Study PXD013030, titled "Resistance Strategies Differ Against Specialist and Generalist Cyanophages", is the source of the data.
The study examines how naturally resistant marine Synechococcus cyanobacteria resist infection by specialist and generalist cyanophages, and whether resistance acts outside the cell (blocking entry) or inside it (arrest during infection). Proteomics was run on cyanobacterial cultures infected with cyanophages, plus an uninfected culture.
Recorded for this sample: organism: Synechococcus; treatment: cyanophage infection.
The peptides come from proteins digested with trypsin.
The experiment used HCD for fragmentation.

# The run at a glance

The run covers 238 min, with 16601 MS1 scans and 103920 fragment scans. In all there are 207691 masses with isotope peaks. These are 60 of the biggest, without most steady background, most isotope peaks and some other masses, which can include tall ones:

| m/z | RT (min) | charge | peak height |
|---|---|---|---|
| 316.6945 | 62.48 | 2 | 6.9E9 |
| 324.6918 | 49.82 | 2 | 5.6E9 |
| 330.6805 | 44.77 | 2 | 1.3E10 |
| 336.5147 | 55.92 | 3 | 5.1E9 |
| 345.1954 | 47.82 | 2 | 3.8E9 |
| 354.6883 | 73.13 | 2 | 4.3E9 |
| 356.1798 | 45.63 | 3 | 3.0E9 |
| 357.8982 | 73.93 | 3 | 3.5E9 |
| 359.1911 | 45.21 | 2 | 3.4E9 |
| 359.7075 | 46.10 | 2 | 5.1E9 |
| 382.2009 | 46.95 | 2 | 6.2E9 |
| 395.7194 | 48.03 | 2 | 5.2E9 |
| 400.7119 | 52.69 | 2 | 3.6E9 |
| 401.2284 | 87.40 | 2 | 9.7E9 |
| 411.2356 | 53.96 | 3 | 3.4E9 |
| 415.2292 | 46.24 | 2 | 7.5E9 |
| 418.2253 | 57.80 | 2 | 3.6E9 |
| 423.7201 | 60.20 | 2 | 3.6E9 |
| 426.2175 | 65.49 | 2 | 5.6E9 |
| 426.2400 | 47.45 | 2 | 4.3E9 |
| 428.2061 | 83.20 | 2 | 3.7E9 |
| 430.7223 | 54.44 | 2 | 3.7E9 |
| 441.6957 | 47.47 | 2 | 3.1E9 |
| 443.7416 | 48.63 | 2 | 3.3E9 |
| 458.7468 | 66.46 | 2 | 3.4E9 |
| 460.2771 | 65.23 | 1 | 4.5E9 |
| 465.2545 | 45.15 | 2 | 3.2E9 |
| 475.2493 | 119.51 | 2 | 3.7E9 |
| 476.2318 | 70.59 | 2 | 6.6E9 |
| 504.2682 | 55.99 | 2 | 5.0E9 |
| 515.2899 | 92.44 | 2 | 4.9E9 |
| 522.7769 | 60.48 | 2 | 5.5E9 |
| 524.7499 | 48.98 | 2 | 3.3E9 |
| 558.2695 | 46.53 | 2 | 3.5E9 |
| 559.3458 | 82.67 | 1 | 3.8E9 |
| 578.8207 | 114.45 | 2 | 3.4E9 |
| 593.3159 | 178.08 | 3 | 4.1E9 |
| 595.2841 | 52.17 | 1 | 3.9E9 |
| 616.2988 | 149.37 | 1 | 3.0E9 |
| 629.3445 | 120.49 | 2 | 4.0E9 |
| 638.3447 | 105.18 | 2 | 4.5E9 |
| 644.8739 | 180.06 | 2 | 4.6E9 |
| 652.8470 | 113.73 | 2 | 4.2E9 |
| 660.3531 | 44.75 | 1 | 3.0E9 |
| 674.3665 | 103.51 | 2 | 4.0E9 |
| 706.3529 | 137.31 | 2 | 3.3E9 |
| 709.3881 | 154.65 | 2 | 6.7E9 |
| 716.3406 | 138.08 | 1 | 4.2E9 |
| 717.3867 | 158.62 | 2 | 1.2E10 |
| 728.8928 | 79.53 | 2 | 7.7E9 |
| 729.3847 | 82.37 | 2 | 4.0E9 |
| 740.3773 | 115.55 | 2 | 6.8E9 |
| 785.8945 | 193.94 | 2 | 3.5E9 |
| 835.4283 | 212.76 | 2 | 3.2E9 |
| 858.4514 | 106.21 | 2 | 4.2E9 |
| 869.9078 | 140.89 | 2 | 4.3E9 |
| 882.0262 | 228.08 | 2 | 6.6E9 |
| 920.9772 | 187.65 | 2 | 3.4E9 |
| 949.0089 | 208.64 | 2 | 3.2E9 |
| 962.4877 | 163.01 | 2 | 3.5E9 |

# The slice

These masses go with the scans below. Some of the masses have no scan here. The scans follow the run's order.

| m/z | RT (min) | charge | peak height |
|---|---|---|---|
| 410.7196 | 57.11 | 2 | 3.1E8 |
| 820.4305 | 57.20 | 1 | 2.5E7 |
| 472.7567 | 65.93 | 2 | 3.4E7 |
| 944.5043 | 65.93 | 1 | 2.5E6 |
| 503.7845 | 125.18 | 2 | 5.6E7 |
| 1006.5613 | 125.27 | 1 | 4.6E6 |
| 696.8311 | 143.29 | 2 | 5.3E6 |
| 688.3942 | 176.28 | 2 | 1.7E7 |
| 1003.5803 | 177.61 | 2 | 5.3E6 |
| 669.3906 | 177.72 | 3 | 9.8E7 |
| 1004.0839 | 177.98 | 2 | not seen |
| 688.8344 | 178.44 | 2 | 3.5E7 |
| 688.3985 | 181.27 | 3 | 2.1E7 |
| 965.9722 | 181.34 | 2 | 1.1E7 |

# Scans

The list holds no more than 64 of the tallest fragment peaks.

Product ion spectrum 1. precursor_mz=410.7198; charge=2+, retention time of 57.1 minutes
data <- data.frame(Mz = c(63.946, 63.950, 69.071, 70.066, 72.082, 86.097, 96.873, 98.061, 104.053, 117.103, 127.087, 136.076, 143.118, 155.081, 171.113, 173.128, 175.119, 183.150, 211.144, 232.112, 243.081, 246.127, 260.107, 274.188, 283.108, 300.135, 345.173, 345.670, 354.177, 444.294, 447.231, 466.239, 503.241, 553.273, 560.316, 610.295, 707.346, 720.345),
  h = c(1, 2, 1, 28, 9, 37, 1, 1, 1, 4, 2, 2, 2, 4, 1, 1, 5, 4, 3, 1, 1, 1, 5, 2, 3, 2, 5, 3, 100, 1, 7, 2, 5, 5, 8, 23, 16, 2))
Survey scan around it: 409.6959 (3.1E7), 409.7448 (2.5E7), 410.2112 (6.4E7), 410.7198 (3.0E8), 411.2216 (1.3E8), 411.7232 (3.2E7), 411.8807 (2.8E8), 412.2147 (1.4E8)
Matched peaks:
70.07	Imm-P
86.10	Imm-L/I
127.09	int(PG-CO)
136.08	Imm-Y
155.08	int(PG)
175.12	y1
183.15	a2
211.14	b2
345.17	y6-H2O 2+
354.18	y6 2+
466.24	y3
553.27	y4
610.30	y5
707.35	y6
Interpretation: IPGSYQR
How sure: confident, 98%
Close rivals: none in contention

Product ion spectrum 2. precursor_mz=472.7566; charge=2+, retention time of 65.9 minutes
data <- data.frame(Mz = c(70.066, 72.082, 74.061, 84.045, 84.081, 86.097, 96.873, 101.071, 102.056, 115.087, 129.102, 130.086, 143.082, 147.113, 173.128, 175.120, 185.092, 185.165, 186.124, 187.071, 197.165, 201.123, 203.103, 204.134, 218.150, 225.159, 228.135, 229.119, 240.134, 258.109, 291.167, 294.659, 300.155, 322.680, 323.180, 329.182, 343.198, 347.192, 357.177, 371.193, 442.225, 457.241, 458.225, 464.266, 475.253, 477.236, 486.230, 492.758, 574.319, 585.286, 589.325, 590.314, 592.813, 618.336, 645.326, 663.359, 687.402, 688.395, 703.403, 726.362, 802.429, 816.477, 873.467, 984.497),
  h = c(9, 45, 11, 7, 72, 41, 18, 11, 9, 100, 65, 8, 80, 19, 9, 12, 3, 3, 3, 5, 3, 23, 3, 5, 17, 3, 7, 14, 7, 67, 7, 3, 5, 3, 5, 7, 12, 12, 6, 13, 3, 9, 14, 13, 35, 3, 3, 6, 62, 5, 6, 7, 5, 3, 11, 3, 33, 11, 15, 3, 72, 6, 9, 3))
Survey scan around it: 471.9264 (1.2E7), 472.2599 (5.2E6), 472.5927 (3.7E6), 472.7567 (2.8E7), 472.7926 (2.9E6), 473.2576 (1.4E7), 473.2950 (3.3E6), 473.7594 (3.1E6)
Matched peaks:
72.08	Imm-V
84.05	Imm-E-H2O
84.08	Imm-K-NH3
86.10	Imm-L/I
101.07	Imm-Q
102.06	Imm-E
115.09	a2
129.10	y1-H2O
130.09	y1-NH3
143.08	b2
147.11	y1
187.07	int(AD)
201.12	y2-NH3
218.15	y2
228.14	int(VQ)
229.12	int(DL)
258.11	b3
300.16	int(ADL)
329.18	y3-H2O
343.20	a4
347.19	y3
357.18	int(VQE)
371.19	b4
457.24	y4-H2O
458.23	y4-NH3
475.25	y4
574.32	y5
687.40	y6
802.43	y7
873.47	y8
Interpretation: AADLVQEAK
How sure: confident, 99%
Close rivals: none in contention
Another precursor seems to contribute: KLLIADSGK, charge 2, m/z 472.79; its peaks: y2 204.13, y3 291.17, y6 590.31, y7 703.40, y8 816.48

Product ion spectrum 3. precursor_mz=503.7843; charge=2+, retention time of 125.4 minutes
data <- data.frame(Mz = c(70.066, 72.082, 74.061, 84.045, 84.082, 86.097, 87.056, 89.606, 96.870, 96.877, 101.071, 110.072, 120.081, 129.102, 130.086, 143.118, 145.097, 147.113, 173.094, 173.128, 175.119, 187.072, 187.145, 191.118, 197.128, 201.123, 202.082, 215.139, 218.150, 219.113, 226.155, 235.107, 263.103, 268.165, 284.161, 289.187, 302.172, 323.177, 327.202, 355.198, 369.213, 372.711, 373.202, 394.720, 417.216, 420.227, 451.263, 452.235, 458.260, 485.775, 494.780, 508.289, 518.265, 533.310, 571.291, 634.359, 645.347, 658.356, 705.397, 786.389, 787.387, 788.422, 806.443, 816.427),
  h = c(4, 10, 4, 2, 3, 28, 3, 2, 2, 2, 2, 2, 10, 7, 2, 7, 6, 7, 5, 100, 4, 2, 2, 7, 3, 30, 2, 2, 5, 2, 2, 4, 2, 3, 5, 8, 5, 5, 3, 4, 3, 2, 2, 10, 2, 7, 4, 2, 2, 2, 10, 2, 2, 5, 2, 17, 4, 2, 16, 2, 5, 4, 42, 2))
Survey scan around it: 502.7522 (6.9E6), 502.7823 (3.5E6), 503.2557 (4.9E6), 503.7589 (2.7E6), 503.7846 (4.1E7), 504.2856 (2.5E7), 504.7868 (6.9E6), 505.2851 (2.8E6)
Matched peaks:
74.06	Imm-T
84.08	Imm-K-NH3
86.10	Imm-L/I
129.10	y1-H2O
130.09	y1-NH3
147.11	y1
173.13	a2
187.15	int(LT-CO)
197.13	int(LT-H2O)
201.12	b2
215.14	int(LT)
218.15	y2
284.16	b3-H2O
289.19	y3
302.17	b3
355.20	b4-H2O
394.72	y8-H2O 2+
417.22	int(ATLM)
420.23	y4
451.26	y9-H2O 2+
494.78	precursor-H2O 2+
533.31	y5
634.36	y6
705.40	y7
806.44	y8
Interpretation: SLTATLMAAK
How sure: confident, 99%
Close rivals: none in contention

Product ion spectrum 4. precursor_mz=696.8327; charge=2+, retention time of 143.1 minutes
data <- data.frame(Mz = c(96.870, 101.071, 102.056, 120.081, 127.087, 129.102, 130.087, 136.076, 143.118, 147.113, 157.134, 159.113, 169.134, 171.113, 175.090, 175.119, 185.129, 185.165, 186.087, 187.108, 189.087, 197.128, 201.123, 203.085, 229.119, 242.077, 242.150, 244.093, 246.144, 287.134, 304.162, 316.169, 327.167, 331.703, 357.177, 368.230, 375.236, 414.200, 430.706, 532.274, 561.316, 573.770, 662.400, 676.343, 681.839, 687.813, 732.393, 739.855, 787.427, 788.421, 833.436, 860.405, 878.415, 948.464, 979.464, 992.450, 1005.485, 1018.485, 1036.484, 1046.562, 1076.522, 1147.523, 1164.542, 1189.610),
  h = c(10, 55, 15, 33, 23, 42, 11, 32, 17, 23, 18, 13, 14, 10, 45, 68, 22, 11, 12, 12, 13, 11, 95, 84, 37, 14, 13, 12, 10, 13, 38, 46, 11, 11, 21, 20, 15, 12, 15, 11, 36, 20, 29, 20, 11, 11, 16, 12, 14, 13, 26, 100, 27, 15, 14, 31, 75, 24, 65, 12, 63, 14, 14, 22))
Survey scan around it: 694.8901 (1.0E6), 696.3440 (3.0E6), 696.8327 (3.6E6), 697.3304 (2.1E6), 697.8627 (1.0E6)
Matched peaks:
101.07	Imm-Q
175.12	y1
201.12	a2
229.12	b2
287.13	int(QGT)
357.18	b3
375.24	y3
414.20	b4
430.71	y6-H2O 2+
561.32	y4
573.77	y9-H2O 2+
676.34	y5
860.41	y6-H2O
878.42	y6
979.46	y7
1036.48	y8
1147.52	y9-NH3
1164.54	y9
Interpretation: DLQGTW[Oxidation]DWTVR
How sure: fairly confident, 90%
Close rivals: none in contention

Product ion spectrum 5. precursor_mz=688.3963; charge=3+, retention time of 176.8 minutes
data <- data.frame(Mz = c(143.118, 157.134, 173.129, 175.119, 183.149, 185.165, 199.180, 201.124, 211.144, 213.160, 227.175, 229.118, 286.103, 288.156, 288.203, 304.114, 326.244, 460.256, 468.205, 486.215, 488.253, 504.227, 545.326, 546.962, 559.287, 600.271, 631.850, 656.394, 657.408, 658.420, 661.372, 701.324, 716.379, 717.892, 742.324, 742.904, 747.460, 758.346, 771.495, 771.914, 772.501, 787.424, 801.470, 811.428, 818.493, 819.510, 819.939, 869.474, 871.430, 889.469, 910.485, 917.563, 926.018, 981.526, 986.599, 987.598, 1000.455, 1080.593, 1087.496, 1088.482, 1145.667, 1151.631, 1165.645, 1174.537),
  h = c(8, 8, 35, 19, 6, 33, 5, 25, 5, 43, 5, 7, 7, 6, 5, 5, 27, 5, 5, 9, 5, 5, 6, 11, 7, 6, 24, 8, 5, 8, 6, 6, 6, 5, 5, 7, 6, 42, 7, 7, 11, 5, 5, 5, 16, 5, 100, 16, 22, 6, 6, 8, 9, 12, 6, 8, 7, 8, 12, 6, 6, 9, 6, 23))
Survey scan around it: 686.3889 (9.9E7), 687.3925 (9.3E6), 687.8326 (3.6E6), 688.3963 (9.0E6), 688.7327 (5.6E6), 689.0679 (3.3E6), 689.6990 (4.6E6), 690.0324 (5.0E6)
Matched peaks:
175.12	y1
185.17	a2
213.16	b2
288.20	y2
326.24	b3
488.25	int(PGYGL)
559.29	int(PGYGLA)
661.37	y12 2+
742.90	y13 2+
811.43	y15-NH3 2+
819.94	y15 2+
869.47	y16 2+
910.49	y7
926.02	y17 2+
981.53	y8
1080.59	y9
1151.63	y10
Interpretation: VIIVPGYGLAVAQAQH[Carbamidomethyl]TLR
How sure: leaning, 70%
Close rivals: another sequence or form (doubtful, 30%)

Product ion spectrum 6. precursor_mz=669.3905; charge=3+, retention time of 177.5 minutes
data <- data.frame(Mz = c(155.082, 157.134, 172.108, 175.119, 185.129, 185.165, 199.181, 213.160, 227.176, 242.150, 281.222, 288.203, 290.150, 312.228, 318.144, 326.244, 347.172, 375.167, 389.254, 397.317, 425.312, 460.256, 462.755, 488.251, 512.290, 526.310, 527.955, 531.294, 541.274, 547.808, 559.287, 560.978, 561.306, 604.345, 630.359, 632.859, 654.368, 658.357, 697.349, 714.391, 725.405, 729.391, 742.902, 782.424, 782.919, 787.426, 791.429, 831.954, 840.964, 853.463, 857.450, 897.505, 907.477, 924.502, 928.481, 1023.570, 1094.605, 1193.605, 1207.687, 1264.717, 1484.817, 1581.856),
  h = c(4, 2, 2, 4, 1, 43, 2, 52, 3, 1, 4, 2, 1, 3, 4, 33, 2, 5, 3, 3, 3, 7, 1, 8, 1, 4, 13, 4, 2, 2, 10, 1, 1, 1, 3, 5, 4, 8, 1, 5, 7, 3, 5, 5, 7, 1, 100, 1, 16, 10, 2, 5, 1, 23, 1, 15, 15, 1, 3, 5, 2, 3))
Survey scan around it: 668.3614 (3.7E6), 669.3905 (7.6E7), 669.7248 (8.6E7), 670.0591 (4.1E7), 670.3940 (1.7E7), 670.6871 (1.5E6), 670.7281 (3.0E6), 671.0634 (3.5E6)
Matched peaks:
155.08	int(PG)
157.13	int(LA-CO)
175.12	y1
185.13	int(LA)
185.17	a2
199.18	int(II-CO)
213.16	b2
227.18	int(II)
242.15	int(GLA)
288.20	y2
318.14	int(PGY)
326.24	b3
375.17	int(PGYG)
389.25	y3
397.32	a4
425.31	b4
462.76	y8 2+
488.25	int(PGYGL)
512.29	y9 2+
526.31	y4
547.81	y10 2+
559.29	int(PGYGLA)
560.98	y16 3+
604.35	y11 2+
632.86	y12 2+
654.37	y5
714.39	y13 2+
725.41	y6
742.90	y14 2+
782.42	y15-H2O 2+
782.92	y15-NH3 2+
791.43	y15 2+
831.95	y16-H2O 2+
840.96	y16 2+
853.46	y7
897.51	y17 2+
907.48	y8-NH3
924.50	y8
1023.57	y9
1094.61	y10
1207.69	y11
1264.72	y12
1581.86	y15
Interpretation: VIIVPGYGLAVAQAQHTLR
How sure: confident, 99%
Close rivals: none in contention

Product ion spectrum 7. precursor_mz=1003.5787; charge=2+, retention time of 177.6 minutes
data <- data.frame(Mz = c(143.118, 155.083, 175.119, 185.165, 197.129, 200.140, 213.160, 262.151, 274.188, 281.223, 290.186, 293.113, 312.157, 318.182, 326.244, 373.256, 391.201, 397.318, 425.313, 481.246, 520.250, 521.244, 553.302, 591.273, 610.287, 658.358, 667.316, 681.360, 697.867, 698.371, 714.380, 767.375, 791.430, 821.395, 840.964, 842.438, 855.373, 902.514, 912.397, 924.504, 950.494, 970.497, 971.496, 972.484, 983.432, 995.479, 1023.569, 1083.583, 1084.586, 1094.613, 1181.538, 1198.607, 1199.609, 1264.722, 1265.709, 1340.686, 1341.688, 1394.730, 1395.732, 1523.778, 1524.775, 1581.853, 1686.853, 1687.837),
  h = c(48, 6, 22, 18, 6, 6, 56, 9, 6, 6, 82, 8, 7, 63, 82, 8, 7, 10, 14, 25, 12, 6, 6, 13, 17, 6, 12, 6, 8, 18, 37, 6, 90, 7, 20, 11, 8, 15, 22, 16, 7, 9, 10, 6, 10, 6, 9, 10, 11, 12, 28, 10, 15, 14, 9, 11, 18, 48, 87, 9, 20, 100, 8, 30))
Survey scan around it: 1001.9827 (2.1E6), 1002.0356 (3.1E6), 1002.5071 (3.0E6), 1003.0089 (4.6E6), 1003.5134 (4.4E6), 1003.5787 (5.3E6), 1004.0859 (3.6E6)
Same neutral mass as scan 6, at another charge and at about the same time. Shared peaks include scan 6's y1, y8, y9, y10, y12, y15, y15 2+ and y16 2+.
Matched peaks:
175.12	y1
185.17	a2
213.16	b2
326.24	b3
391.20	int(GYGL)
397.32	a4
425.31	b4
791.43	y15 2+
840.96	y16 2+
924.50	y8
1023.57	y9
1094.61	y10
1264.72	y12
1581.85	y15
Interpretation: VIIVPGYGLAVAQAQHTLR
How sure: confident, 99%
Close rivals: none in contention

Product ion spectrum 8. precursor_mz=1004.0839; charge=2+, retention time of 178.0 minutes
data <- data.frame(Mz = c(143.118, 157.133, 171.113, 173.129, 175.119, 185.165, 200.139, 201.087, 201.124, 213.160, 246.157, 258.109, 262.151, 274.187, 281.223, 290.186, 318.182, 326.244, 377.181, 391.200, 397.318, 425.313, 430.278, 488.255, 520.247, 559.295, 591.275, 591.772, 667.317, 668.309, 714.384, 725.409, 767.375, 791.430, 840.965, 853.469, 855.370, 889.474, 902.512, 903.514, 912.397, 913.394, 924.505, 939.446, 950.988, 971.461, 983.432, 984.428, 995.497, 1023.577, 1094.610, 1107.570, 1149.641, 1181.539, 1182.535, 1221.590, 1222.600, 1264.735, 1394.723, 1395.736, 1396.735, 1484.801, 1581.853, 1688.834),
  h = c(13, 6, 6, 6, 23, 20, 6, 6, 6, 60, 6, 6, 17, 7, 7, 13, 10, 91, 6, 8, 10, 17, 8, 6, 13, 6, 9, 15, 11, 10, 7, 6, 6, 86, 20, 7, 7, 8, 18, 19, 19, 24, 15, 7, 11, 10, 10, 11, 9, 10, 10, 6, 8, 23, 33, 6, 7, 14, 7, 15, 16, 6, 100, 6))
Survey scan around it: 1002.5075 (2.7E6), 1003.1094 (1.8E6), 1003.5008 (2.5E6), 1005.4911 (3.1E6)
Matched peaks:
143.12	int(GL-CO)
171.11	int(GL)
175.12	y1
185.17	a2
213.16	b2
326.24	b3
391.20	int(GYGL)
397.32	a4
425.31	b4
488.26	int(PGYGL)
725.41	y6
791.43	y15 2+
840.97	y16 2+
853.47	y7
924.51	y8
1023.58	y9
1094.61	y10
1484.80	y14
1581.85	y15
Interpretation: VIIVPGYGLAVAQAQHTLR via the M+1 peak
How sure: confident, 99%
Close rivals: none in contention

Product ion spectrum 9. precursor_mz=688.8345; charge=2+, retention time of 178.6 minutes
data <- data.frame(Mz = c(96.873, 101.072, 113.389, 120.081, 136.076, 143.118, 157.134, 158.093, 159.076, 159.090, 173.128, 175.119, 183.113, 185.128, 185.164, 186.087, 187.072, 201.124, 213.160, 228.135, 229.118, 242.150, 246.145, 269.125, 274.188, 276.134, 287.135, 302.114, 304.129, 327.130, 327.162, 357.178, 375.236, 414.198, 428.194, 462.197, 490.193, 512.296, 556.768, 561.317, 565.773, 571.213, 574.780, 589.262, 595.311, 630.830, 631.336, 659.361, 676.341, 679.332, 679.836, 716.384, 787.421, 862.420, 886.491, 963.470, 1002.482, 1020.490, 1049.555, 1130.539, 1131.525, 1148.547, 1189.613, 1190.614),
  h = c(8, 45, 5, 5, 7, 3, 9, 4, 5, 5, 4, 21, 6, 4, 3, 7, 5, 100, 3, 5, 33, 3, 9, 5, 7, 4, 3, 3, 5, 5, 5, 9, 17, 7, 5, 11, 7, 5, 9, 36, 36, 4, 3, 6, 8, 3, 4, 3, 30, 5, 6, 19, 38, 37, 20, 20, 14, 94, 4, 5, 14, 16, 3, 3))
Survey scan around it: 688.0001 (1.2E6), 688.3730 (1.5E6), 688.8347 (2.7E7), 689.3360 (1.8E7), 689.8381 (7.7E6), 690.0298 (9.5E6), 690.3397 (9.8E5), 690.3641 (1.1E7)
Relative to scan 4, the neutral mass is about 16.00 Da lighter. Recurring here: scan 4's b2, b3, b4, y1, y3, y4 and y5. Shifted by that mass: scan 4's y6 to 862.42, y7 to 963.47, y8 to 1020.49, y9 to 1148.55.
Matched peaks:
101.07	Imm-Q
158.09	y1-NH3
159.08	int(GT)
159.09	Imm-W
175.12	y1
186.09	int(QG)
201.12	a2
229.12	b2
242.15	int(LQ)
269.13	int(QGT-H2O)
274.19	y2
287.14	int(QGT)
302.11	int(WD)
357.18	b3
375.24	y3
414.20	b4
561.32	y4
565.77	y9-H2O 2+
574.78	y9 2+
676.34	y5
862.42	y6
963.47	y7
1002.48	y8-H2O
1020.49	y8
1130.54	y9-H2O
1131.53	y9-NH3
1148.55	y9
Interpretation: DLQGTWDWTVR
How sure: confident, 99%
Close rivals: none in contention

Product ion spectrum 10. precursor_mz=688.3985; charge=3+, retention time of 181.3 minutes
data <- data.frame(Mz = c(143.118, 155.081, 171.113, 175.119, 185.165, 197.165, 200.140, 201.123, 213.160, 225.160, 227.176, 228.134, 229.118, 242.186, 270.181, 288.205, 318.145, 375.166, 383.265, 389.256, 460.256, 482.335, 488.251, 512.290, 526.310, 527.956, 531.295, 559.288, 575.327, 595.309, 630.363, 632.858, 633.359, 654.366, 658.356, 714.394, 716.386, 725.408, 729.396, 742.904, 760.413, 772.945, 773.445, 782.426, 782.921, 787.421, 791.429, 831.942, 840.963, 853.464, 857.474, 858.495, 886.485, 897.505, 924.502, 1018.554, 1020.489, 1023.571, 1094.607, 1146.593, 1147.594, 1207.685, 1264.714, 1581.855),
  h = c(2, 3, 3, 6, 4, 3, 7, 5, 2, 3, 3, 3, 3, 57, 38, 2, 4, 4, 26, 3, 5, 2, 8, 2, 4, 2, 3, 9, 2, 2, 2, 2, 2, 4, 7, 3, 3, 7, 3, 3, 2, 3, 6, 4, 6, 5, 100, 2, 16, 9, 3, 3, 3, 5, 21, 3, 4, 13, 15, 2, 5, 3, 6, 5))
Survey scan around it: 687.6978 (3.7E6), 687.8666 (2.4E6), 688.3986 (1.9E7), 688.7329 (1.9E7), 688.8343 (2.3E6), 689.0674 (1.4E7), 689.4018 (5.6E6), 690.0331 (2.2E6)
Matched peaks: -
Interpretation: not identified

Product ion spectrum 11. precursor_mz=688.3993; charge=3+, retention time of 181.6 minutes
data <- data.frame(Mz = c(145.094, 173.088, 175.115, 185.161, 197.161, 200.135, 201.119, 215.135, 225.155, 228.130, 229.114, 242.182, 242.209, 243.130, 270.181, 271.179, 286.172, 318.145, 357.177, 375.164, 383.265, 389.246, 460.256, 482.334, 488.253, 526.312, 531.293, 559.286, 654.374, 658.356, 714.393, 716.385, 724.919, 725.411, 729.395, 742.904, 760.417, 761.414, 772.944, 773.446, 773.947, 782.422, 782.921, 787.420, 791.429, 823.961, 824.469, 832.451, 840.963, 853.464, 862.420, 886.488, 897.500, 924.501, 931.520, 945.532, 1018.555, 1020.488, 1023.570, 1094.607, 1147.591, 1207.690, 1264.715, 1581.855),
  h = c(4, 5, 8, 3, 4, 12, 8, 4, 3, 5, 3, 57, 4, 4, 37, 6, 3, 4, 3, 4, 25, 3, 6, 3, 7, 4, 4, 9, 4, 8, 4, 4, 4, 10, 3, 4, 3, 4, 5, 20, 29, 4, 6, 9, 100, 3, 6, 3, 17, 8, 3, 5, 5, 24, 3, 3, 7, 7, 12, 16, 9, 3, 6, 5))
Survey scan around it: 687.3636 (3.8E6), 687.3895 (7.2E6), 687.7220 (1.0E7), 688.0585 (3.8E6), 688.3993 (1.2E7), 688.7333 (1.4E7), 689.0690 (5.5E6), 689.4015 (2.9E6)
Against scan 6, this peptide measures about 57.03 Da heavier. Recurring here: that scan's y11, y12, y13 2+, y14 2+, y15, y15 2+, y16 2+ and y17 2+. Moved by the same mass: that scan's b2 to 270.18, b3 to 383.27, b4 to 482.33.
Matched peaks:
270.18	b2
271.18	y2-NH3
318.15	int(PGY)
375.16	int(PGYG)
383.27	b3
482.33	b4
488.25	int(PGYGL)
526.31	y4
559.29	int(PGYGLA)
654.37	y5
714.39	y13 2+
725.41	y6
742.90	y14 2+
782.42	y15-H2O 2+
782.92	y15-NH3 2+
791.43	y15 2+
832.45	y16-NH3 2+
840.96	y16 2+
853.46	y7
897.50	y17 2+
924.50	y8
945.53	y18-NH3 2+
1023.57	y9
1094.61	y10
1207.69	y11
1264.72	y12
1581.86	y15
Interpretation: [Carbamidomethyl]-VIIVPGYGLAVAQAQHTLR
How sure: leaning, 70%
Close rivals: another sequence or form (doubtful, 30%)

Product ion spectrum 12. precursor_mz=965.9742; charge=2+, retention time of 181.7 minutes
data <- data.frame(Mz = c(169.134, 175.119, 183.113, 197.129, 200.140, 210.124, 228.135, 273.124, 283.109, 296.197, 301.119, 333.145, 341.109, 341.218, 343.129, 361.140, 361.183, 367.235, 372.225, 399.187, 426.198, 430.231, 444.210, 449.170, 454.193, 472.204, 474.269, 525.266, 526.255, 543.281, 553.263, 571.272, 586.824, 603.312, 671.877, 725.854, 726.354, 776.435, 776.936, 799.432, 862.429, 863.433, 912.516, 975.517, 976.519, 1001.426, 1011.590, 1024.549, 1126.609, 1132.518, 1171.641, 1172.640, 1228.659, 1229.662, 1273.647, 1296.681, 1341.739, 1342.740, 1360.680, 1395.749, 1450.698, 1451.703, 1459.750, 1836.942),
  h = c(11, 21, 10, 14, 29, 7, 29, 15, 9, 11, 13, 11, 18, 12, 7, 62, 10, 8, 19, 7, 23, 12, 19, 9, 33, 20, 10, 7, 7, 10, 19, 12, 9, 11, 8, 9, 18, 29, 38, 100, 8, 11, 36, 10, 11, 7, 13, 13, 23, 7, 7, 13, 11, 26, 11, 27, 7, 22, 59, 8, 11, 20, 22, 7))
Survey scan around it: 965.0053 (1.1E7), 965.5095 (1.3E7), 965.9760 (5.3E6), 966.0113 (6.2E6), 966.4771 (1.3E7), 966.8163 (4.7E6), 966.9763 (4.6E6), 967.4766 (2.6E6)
Matched peaks:
175.12	y1
341.11	b4-H2O
361.18	y3
444.21	a5
449.17	int(VSM[Oxidation]D)
454.19	b5-H2O
472.20	b5
474.27	y4
543.28	a6
553.26	b6-H2O
571.27	b6
603.31	y5
799.43	y7
912.52	y8
1001.43	b10-H2O
1011.59	y9
1126.61	y10
1132.52	b11
1273.65	y11
1296.68	y12-CH4SO
1360.68	y12
1395.75	y13-CH4SO
1459.75	y13
Interpretation: EGDGLVSM[Oxidation]DVLPVELADR
How sure: confident, 99%
Close rivals: none in contention

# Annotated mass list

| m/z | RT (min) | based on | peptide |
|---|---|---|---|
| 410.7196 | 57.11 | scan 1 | IPGSYQR |
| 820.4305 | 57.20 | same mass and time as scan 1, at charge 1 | IPGSYQR |
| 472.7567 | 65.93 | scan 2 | AADLVQEAK |
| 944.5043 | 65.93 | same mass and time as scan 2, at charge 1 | AADLVQEAK |
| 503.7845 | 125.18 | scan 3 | SLTATLMAAK |
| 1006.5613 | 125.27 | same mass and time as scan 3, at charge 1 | SLTATLMAAK |
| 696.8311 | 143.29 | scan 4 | DLQGTW[Oxidation]DWTVR |
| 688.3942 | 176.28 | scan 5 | VIIVPGYGLAVAQAQH[Carbamidomethyl]TLR (uncertain) |
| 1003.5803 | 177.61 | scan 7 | VIIVPGYGLAVAQAQHTLR |
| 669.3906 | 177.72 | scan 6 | VIIVPGYGLAVAQAQHTLR |
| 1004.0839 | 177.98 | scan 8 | VIIVPGYGLAVAQAQHTLR via the M+1 peak |
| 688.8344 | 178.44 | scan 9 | DLQGTWDWTVR |
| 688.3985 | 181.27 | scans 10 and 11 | [Carbamidomethyl]-VIIVPGYGLAVAQAQHTLR (uncertain) |
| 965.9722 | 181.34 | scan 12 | EGDGLVSM[Oxidation]DVLPVELADR |